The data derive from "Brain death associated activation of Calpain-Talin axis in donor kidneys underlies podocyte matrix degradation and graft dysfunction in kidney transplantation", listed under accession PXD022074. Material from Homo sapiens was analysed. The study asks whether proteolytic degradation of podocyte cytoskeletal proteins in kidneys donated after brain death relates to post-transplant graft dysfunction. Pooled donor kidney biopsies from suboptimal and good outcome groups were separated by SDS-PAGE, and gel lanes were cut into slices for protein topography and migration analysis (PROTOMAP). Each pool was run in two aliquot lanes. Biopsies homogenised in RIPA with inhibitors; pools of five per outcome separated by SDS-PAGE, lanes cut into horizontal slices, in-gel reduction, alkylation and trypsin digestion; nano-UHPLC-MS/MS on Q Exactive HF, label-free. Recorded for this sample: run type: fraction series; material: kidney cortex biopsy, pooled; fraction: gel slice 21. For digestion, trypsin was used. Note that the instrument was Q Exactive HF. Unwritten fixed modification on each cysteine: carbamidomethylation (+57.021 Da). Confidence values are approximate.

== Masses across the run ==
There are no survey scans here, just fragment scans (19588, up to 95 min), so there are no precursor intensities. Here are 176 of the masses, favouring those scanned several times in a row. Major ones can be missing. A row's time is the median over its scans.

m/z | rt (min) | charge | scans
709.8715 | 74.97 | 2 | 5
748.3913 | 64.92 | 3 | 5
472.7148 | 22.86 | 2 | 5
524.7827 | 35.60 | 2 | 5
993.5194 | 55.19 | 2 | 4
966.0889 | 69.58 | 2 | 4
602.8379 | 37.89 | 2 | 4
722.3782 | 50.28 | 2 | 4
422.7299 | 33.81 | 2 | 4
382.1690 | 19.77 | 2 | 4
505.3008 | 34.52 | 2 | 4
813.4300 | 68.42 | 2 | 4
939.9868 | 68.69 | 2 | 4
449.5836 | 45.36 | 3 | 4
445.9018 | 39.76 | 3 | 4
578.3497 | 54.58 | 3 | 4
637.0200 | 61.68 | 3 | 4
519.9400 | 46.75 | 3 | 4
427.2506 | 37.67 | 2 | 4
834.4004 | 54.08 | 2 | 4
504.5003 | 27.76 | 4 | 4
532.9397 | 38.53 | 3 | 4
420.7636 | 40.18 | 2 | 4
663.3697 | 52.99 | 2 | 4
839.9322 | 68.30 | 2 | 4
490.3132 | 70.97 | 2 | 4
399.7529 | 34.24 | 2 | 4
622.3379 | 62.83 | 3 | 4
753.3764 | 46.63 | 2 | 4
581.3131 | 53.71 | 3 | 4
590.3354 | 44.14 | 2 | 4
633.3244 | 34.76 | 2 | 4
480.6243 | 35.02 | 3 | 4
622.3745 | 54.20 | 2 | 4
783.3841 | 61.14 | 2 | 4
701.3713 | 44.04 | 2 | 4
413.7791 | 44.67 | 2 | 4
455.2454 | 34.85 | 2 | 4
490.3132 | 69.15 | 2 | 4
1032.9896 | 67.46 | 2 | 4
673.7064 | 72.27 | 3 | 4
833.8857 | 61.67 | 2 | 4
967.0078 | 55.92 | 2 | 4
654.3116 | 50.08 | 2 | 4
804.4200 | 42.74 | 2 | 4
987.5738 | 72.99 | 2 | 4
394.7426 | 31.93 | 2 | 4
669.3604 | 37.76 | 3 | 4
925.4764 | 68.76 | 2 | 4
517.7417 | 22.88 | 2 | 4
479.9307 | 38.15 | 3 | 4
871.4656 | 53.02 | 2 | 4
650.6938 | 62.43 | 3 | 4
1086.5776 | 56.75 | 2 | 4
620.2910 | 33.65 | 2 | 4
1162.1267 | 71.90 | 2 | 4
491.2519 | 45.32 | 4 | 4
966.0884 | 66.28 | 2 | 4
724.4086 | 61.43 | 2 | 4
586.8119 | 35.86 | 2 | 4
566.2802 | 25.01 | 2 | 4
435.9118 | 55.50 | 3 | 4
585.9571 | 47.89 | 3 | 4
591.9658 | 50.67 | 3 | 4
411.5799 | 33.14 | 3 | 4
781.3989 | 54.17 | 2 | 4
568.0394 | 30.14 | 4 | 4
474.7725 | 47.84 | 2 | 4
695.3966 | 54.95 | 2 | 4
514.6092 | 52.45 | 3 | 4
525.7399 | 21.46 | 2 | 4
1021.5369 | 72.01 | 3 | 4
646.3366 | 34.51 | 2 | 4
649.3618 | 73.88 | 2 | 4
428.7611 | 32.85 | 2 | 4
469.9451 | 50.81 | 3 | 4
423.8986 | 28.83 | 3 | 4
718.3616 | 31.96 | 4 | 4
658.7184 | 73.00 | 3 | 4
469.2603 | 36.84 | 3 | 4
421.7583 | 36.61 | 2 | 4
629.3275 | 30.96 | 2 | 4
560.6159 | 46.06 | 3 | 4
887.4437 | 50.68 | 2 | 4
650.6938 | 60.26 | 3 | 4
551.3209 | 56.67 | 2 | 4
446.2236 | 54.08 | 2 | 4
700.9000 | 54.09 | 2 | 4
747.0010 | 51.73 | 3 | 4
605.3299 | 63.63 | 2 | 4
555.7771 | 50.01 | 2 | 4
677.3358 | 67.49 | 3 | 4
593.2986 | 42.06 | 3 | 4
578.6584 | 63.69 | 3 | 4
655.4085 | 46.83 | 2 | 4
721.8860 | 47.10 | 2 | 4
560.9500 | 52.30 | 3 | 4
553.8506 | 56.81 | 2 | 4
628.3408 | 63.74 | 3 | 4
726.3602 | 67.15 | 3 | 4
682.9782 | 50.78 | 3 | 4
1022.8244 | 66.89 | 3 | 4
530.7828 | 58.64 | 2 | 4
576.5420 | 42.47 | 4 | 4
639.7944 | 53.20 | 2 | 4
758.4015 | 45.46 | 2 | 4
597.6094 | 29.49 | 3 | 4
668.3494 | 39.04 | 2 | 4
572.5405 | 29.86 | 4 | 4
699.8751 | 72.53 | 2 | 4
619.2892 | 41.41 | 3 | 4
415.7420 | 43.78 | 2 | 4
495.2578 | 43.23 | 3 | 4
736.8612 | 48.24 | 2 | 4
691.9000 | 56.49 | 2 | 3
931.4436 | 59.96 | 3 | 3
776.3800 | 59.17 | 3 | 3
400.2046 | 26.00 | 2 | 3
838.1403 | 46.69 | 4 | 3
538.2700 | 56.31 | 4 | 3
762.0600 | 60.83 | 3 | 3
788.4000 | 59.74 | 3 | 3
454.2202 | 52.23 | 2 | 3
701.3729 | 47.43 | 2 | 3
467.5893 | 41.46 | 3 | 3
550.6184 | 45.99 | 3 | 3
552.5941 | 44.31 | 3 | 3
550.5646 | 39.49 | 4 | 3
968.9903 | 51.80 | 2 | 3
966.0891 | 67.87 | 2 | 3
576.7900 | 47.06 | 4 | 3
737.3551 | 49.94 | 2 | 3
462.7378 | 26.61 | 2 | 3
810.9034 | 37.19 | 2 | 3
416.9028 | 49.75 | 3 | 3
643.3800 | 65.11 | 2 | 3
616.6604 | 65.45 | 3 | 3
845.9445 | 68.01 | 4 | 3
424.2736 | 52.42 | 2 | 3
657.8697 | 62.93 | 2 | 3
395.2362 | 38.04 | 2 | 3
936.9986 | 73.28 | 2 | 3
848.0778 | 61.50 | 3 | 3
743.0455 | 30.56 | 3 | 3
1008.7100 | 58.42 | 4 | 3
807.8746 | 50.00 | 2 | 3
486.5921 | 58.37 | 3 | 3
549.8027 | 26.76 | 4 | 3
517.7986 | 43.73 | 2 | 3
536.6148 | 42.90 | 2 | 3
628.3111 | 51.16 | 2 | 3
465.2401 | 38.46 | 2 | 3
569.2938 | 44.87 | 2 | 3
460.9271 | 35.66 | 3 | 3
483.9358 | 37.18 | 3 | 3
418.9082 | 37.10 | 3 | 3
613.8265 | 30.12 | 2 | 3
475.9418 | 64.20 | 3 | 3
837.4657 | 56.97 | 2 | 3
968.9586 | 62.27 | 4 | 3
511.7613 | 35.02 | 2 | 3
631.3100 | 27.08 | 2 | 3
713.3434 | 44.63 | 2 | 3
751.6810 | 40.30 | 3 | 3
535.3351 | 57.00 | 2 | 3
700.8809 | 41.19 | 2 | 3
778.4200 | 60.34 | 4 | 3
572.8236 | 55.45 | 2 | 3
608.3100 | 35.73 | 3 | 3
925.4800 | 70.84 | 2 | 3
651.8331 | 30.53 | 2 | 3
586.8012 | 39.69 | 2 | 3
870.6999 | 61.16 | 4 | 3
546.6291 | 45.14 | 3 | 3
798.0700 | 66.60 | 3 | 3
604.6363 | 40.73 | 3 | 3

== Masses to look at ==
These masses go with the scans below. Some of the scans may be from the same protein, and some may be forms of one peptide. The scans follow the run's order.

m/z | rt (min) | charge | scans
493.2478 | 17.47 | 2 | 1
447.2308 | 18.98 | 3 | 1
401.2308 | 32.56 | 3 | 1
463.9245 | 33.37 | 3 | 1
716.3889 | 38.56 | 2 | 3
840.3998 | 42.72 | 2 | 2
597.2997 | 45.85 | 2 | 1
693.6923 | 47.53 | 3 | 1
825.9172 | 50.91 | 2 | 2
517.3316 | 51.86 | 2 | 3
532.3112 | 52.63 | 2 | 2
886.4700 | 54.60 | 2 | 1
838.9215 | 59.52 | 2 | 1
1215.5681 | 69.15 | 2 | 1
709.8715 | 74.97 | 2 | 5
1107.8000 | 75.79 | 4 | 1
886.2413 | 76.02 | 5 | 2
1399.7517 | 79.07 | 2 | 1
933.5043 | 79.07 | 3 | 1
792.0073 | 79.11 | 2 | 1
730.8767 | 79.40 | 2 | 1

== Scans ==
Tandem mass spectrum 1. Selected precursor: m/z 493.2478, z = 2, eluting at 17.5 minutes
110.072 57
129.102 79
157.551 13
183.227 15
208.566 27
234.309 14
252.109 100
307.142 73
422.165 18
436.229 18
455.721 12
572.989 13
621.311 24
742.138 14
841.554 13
Annotation:
110.072: immonium H
129.102: y1-H2O
252.109: b3
307.142: y2
422.165: y3
436.229: b5
Peptide: GGHIAKDCK
Est. probability: 99%
Alternative assignments: n/a

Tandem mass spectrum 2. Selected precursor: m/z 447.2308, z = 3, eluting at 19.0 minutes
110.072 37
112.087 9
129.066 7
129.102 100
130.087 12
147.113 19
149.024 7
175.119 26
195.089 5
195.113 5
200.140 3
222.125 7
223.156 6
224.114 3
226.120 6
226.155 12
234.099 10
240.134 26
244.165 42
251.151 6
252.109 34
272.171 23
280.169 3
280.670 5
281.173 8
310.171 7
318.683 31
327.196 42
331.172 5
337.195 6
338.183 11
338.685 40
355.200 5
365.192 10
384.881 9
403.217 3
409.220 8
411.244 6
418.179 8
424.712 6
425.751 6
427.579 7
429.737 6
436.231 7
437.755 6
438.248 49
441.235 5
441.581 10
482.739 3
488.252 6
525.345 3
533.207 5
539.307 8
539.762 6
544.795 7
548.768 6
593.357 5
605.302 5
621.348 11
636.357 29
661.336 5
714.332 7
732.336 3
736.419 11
Compared with scan 1, the neutral mass is about 354.19 Da heavier. Recurring here: that scan's b3 and b5. Shifted by that mass: scan 1's y2 to 661.336 (y5 here).
Annotation:
110.072: immonium H
129.102: y1-H2O
130.087: y1-NH3
147.113: y1
224.114: a3
226.155: y2-H2O
234.099: b3-H2O
244.165: y2
251.151: y4++
252.109: b3
331.172: y5++
355.200: y3-H2O
365.192: b4
409.220: y10+++
418.179: int. CKE
436.231: b5
441.235: p-H2O+++
488.252: y8++
533.207: int. DCKE
539.762: b10-H2O++
544.795: y9++
548.768: b10++
661.336: y5
Peptide: GGHIAKDCKEPK
Est. probability: 99%
Alternative assignments: n/a

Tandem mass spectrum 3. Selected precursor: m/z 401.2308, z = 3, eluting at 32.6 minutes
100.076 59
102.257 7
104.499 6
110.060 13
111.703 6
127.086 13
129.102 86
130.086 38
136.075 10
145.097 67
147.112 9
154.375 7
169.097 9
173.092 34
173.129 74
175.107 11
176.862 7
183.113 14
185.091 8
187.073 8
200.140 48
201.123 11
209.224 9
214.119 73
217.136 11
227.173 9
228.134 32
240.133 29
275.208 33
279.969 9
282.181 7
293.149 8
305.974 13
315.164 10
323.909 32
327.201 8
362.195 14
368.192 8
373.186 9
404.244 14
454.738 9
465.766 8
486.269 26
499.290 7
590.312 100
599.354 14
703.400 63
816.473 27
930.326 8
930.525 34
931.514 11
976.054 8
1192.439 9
Annotation:
129.102: y1-H2O
130.086: y1-NH3
145.097: a2
147.112: y1
173.092: b2
275.208: y2
315.164: int. TVN
327.201: int. VNL
368.192: b4-H2O
404.244: y3
465.766: y8++
499.290: b5
590.312: y5
703.400: y6
816.473: y7
930.525: y8
Peptide: ATVNLLGEEKK
Est. probability: 99%
Alternative assignments: n/a

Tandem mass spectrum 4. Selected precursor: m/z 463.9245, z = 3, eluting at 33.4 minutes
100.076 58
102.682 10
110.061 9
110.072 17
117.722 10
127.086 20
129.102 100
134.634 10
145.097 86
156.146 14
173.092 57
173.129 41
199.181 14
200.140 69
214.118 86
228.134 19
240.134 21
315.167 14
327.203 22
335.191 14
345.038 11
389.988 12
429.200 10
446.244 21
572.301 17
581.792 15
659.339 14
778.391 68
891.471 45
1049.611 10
Relative to scan 3, the neutral mass is about 188.08 Da heavier. The peaks in common include scan 3's b2. Shifted by that mass: scan 3's y1 to 335.191 (y3 here), y5 to 778.391 (y7 here), y6 to 891.471 (y8 here).
Annotation:
145.097: a2
173.092: b2
315.167: int. TVN
327.203: int. VNL
335.191: y3
446.244: y8++
778.391: y7
891.471: y8
Peptide: ATVNLLGEEKKST
Est. probability: 90%
Alternative assignments: n/a

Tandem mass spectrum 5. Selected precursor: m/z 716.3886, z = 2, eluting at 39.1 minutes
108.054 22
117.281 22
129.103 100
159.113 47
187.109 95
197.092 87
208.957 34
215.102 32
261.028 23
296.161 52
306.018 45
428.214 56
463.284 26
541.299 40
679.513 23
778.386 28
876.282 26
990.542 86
Annotation:
187.109: a2
197.092: b2-H2O
215.102: b2
296.161: b3-H2O
428.214: b4
463.284: y4
541.299: b5
778.386: y7
Peptide: [Acetyl]-ATVNLLGEEKKST
Est. probability: 40%
Alternative assignments: n/a

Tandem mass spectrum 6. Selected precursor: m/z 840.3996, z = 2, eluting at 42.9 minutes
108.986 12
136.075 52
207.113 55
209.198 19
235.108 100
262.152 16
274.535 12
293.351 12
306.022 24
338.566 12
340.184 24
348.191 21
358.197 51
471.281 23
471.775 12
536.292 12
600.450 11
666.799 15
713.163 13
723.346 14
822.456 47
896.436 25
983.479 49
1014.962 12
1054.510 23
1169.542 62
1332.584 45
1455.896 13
Annotation:
136.075: immonium Y
207.113: a2
235.108: b2
262.152: y2
348.191: b3
666.799: y11++
723.346: y12++
896.436: y7
983.479: y8
1054.510: y9
1169.542: y10
1332.584: y11
Peptide: YALYDASFETKESR
Est. probability: 99%
Alternative assignments: n/a

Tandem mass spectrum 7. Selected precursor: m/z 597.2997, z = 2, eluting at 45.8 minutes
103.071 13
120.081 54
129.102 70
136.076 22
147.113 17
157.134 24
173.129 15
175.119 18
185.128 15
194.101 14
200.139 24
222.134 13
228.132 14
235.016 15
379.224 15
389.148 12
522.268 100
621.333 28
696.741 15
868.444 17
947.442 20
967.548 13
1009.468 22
Annotation: no ion series assigned
Peptide: none found

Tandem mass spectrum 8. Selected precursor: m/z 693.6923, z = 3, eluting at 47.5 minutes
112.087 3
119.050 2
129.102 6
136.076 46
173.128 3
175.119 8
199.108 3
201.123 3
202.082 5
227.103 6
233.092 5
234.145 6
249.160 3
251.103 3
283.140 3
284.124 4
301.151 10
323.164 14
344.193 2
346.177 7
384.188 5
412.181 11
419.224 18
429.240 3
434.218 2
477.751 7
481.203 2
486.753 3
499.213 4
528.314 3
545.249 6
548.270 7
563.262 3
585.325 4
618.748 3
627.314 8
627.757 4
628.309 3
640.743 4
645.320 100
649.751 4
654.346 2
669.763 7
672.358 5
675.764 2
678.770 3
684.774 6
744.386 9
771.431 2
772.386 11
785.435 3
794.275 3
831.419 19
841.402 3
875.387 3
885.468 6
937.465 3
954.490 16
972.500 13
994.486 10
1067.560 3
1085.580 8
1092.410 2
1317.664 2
Annotation:
129.102: y1-H2O
136.076: immonium Y
173.128: int. LS-CO
199.108: int. PE-CO
201.123: int. LS
202.082: b2
227.103: int. PE
233.092: int. YS-H2O
234.145: y2
251.103: int. YS
283.140: b3-H2O
284.124: b3-NH3
301.151: b3
323.164: y6++
344.193: y3-H2O
412.181: int. PEGQ
419.224: y4
429.240: b4
477.751: b9-H2O++
486.753: b9++
499.213: int. PEGQS
528.314: b5
548.270: y5
627.314: y6-H2O
645.320: y6
654.346: y12++
744.386: y7
772.386: b7
831.419: y8
885.468: b8
954.490: b9-H2O
972.500: b9
994.486: y9
1085.580: b10
1317.664: b12-H2O
Peptide: NSVKVDELSLYSVPEGQSK
Est. probability: 99%
Alternative assignments: n/a

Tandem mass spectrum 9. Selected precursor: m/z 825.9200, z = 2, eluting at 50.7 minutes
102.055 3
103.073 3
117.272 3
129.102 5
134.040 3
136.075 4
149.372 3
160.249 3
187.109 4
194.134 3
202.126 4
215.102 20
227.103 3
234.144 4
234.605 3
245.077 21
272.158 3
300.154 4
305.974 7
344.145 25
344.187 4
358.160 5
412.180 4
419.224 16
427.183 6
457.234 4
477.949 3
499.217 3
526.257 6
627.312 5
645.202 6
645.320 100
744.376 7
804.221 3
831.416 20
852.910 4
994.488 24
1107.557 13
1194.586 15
Against scan 8, this peptide measures about 428.23 Da lighter. The peaks in common include scan 8's y2, y4, y6, y7, y8 and y9. Shifted by that mass: that scan's b8 to 457.234 (b4 here).
Annotation:
102.055: immonium E
129.102: y1-H2O
136.075: immonium Y
187.109: a2
215.102: b2
227.103: int. PE
234.144: y2
245.077: int. DE
344.145: b3
344.187: y3-H2O
358.160: int. DEL
412.180: int. PEGQ
419.224: y4
457.234: b4
499.217: int. PEGQS
526.257: b5-H2O
627.312: y6-H2O
645.320: y6
744.376: y7
831.416: y8
994.488: y9
1107.557: y10
1194.586: y11
Peptide: VDELSLYSVPEGQSK
Est. probability: 90%
Alternative assignments: n/a

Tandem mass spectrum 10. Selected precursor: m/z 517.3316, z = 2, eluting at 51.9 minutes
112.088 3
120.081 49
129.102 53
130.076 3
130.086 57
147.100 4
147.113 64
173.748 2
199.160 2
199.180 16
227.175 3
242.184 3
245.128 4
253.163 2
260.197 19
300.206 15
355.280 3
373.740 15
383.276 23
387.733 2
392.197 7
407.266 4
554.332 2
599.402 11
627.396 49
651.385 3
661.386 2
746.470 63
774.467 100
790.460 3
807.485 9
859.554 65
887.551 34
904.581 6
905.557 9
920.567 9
Annotation:
112.088: immonium R-NH3
120.081: immonium F
129.102: y1-H2O
130.086: y1-NH3
147.113: y1
199.180: a2
227.175: b2
242.184: y2-H2O
245.128: int. PF
260.197: y2
355.280: a3
383.276: b3
387.733: b6++
392.197: int. PFF
407.266: y3
554.332: y4
599.402: a5
627.396: b5
651.385: y5
746.470: a6
774.467: b6
790.460: y6-NH3
807.485: y6
859.554: a7
887.551: b7
920.567: y7
Peptide: IIRPFFLK
Est. probability: 99%
Alternative assignments: n/a

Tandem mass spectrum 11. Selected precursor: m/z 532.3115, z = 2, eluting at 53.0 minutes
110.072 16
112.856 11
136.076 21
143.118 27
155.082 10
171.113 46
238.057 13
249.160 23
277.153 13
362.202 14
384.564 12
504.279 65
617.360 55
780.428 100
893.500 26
Annotation:
136.076: immonium Y
143.118: a2
171.113: b2
249.160: int. IY-CO
277.153: int. IY
504.279: y4
617.360: y5
780.428: y6
893.500: y7
Peptide: VAIYLSERL
Est. probability: 99%
Alternative assignments: n/a

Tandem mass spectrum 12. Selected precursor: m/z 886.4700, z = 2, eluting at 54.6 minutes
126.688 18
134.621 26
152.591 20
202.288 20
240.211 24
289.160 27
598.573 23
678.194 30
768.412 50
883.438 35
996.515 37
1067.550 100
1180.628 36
Annotation:
768.412: y7
883.438: y8
996.515: y9
1067.550: y10
1180.628: y11
Peptide: LYDSLLALDGHIQSAR
Est. probability: 90%
Alternative assignments: n/a

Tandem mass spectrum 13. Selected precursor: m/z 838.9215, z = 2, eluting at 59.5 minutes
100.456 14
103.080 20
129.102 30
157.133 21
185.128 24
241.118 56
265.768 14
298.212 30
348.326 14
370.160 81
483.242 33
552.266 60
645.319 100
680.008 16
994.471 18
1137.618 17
Annotation:
129.102: y1-H2O
241.118: b2
370.160: b3
483.242: b4
552.266: b5-H2O
645.319: y6
Peptide: [Delta:H(2)C(2)]-VDELSLYSVPEGQSK
Est. probability: 40%
Alternative assignments: n/a

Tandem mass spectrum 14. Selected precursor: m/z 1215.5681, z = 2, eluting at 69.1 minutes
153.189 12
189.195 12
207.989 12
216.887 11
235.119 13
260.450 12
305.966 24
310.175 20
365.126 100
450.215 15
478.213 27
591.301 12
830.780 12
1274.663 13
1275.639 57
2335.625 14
Annotation:
310.175: y2
365.126: b3
450.215: a4
478.213: b4
591.301: b5
1275.639: y12
Peptide: CGFLLWCM[Oxidation]APSPSNGAELLYK
Est. probability: 90%
Alternative assignments: n/a

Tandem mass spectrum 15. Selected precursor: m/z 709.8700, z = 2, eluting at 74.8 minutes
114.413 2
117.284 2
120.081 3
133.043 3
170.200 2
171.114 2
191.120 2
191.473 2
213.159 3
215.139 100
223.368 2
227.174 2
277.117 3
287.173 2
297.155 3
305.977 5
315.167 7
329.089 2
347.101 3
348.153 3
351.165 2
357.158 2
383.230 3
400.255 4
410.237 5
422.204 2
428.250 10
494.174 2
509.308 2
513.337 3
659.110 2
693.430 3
Annotation:
120.081: immonium F
133.043: immonium C(cam)
171.114: b2
213.159: int. IV
215.139: y2
227.174: int. LI
277.117: int. FE
287.173: a4
297.155: b4-H2O
315.167: b4
329.089: int. EGC-H2O
347.101: int. EGC
348.153: int. AFE
357.158: y3-H2O
400.255: a5
410.237: b5-H2O
428.250: b5
494.174: int. FEGC
693.430: b8-H2O
Peptide: LGGSLIVAFEGCPV
Est. probability: 90%
Alternative assignments: n/a

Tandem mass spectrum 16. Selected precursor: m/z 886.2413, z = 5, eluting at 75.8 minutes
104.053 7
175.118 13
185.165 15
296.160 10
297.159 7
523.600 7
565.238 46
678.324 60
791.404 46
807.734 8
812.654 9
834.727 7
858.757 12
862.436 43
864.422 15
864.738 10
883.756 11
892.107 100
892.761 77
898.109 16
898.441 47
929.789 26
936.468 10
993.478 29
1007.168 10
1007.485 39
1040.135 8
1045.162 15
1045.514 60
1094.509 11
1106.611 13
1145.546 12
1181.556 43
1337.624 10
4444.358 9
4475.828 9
Annotation:
104.053: immonium M
175.118: y1
185.165: a2
565.238: y4
678.324: y5
791.404: y6
862.436: y7
864.422: b24+++
898.109: b25+++
898.441: b25+++ isotope
993.478: y8
1007.168: b28+++
1045.162: b29+++
1181.556: y10
Peptide: VICEMKVEEEHTNAIGTLHGGLTATLVDNISTMALLCTER
Est. probability: 90%
Alternative assignments: n/a

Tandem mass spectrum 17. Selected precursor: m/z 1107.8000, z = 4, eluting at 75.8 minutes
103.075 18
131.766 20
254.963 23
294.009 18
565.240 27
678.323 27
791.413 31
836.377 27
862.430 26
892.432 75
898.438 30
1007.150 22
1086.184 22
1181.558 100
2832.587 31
Annotation:
565.240: y4
678.323: y5
791.413: y6
862.430: y7
892.432: b15++
1007.150: b28+++
1181.558: y10
Peptide: VICEMKVEEEHTNAIGTLHGGLTATLVDNISTMALLCTER picked at isotope +1
Est. probability: 45%
Alternative assignments: VICEMKVEEEHTN[Deamidated]AIGTLHGGLTATLVDNISTMALLCTER - 10%
Deamidation and a 13C precursor both add about 1 Da.

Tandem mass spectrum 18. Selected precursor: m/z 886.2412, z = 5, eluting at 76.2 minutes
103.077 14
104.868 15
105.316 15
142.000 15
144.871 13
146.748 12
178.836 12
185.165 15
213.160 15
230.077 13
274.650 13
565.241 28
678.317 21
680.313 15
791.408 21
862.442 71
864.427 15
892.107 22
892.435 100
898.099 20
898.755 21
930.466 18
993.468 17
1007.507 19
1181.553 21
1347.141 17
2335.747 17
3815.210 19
Same precursor as scan 16 and at about the same time. The peaks in common include that scan's b24+++, b25+++, y4, y5, y6, y7, y8 and y10.
Annotation:
185.165: a2
213.160: b2
230.077: int. DN
565.241: y4
678.317: y5
791.408: y6
862.442: y7
864.427: b24+++
892.435: b15++
898.099: b25+++
993.468: y8
1181.553: y10
Peptide: VICEMKVEEEHTNAIGTLHGGLTATLVDNISTMALLCTER
Est. probability: 90%
Alternative assignments: n/a

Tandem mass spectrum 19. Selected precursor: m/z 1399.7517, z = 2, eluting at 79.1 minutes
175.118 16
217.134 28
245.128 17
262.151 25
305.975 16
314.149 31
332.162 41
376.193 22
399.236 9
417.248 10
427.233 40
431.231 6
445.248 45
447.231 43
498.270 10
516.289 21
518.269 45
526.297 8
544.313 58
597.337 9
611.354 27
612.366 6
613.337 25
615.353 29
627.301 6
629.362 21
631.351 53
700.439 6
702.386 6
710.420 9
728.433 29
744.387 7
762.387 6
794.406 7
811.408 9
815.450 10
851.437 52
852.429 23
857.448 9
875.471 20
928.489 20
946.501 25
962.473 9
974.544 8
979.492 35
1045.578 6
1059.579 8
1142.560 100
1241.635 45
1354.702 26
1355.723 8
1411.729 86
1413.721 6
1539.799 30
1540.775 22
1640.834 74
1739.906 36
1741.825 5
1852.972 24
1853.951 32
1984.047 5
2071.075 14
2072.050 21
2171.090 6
Annotation:
175.118: y1
245.128: y2-NH3
262.151: y2
314.149: int. PFS-H2O
332.162: int. PFS
376.193: y3
431.231: int. LVSM
445.248: int. MLVT
447.231: y4
498.270: b5-H2O
516.289: b5
518.269: y5
544.313: int. PFSLV
611.354: b6-H2O
613.337: y6-H2O
629.362: b6
631.351: y6
700.439: a7
710.420: b7-H2O
728.433: b7
794.406: y7
815.450: b8
851.437: y8
928.489: b9-H2O
946.501: b9
962.473: y9-NH3
979.492: y9
1059.579: b10
1142.560: y10
1241.635: y11
1354.702: y12
1355.723: y25-NH3++
1411.729: y13
1539.799: y14
1640.834: y15
1739.906: y16
1852.972: y17
1984.047: y18
2071.075: y19
Peptide: ALPFSLVSMLVTQGLVYQGYLAANSR
Est. probability: 99%
Alternative assignments: n/a

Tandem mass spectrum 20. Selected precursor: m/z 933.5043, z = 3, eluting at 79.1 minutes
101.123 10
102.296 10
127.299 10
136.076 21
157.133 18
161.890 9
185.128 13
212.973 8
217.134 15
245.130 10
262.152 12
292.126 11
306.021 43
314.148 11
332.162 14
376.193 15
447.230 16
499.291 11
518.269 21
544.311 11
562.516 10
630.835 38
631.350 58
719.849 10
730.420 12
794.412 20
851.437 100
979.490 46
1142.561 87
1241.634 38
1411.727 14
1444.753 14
Same neutral mass as scan 19, in a different charge state and at about the same time. Shared peaks include scan 19's y5, y6, y7, y8, y9, y10, y11 and y13.
Annotation:
136.076: immonium Y
157.133: a2
185.128: b2
217.134: int. PF-CO
245.130: int. PF
262.152: y2
292.126: int. YQ
314.148: int. PFS-H2O
332.162: int. PFS
376.193: y3
447.230: y4
518.269: y5
544.311: int. PFSLV
631.350: y6
794.412: y7
851.437: y8
979.490: y9
1142.561: y10
1241.634: y11
1411.727: y13
Peptide: ALPFSLVSMLVTQGLVYQGYLAANSR
Est. probability: 90%
Alternative assignments: n/a

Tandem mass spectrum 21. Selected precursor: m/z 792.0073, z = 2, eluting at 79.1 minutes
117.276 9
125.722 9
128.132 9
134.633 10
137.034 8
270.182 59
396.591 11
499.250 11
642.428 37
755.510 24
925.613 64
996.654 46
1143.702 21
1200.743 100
Annotation:
270.182: b3
642.428: y6
755.510: y7
925.613: y9
996.654: y10
1200.743: y12
Peptide: LGVIGFAGLIGLLLAR
Est. probability: 90%
Alternative assignments: n/a

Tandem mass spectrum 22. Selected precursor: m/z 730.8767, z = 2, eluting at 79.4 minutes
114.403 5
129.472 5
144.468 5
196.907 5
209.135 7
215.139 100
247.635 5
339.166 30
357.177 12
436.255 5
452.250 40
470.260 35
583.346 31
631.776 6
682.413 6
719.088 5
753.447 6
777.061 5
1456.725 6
Annotation:
215.139: y2
339.166: b4-H2O
357.177: b4
452.250: b5-H2O
470.260: b5
583.346: b6
682.413: b7
753.447: b8
Peptide: [Acetyl]-LGGSLIVAFEGCPV
Est. probability: 40%
Alternative assignments: n/a

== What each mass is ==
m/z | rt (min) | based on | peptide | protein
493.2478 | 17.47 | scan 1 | GGHIAKDCK | CNBP
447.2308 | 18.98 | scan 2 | GGHIAKDCKEPK | CNBP
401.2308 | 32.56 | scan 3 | ATVNLLGEEKK | REEP5
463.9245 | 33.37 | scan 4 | ATVNLLGEEKKST | REEP5
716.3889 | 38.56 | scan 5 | [Acetyl]-ATVNLLGEEKKST (only a guess) | REEP5, if the peptide is right
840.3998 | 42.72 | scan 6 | YALYDASFETKESR | DSTN
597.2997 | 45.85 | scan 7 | no label | -
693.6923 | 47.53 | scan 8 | NSVKVDELSLYSVPEGQSK | APOO
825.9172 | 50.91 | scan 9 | VDELSLYSVPEGQSK | APOO
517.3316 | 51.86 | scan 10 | IIRPFFLK | REEP5
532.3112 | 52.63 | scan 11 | VAIYLSERL | COQ7
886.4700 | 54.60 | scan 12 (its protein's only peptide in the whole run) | LYDSLLALDGHIQSAR | CLDN19 (rests on one peptide)
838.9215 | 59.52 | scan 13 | [Delta:H(2)C(2)]-VDELSLYSVPEGQSK (only a guess) | APOO, if the peptide is right
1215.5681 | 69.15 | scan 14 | CGFLLWCM[Oxidation]APSPSNGAELLYK | REEP5
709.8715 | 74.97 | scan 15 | LGGSLIVAFEGCPV | DSTN
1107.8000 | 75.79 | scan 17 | VICEMKVEEEHTNAIGTLHGGLTATLVDNISTMALLCTER picked at isotope +1 (only a guess) | ACOT13, if the peptide is right
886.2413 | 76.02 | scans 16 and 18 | VICEMKVEEEHTNAIGTLHGGLTATLVDNISTMALLCTER | ACOT13
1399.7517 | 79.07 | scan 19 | ALPFSLVSMLVTQGLVYQGYLAANSR | OCIAD2
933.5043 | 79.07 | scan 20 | ALPFSLVSMLVTQGLVYQGYLAANSR | OCIAD2
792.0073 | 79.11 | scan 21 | LGVIGFAGLIGLLLAR | APOO
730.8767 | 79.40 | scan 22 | [Acetyl]-LGGSLIVAFEGCPV (only a guess) | DSTN, if the peptide is right

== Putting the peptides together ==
- Scans 1 and 2: 2 peptides of CCHC-type zinc finger nucleic acid binding protein (CNBP, P62633). These scans cover residues 80-91 of its 177 residues.
- Scans 3, 4, 10 and 14: 4 peptides of Receptor expression-enhancing protein 5 (REEP5, Q00765). These scans cover residues 118-138, 140-147 and 177-189 of its 189 residues. Scan 5 may belong here too.
- Scans 6 and 15: 2 peptides of Destrin (DSTN, P60981). These scans cover residues 82-95 and 152-165 of its 165 residues. Scan 22 may belong here too.
- Scans 8, 9 and 21: 3 peptides of MICOS complex subunit MIC26 (APOO, Q9BUR5). These scans cover residues 33-51 and 114-129 of its 198 residues. Scan 13 may belong here too.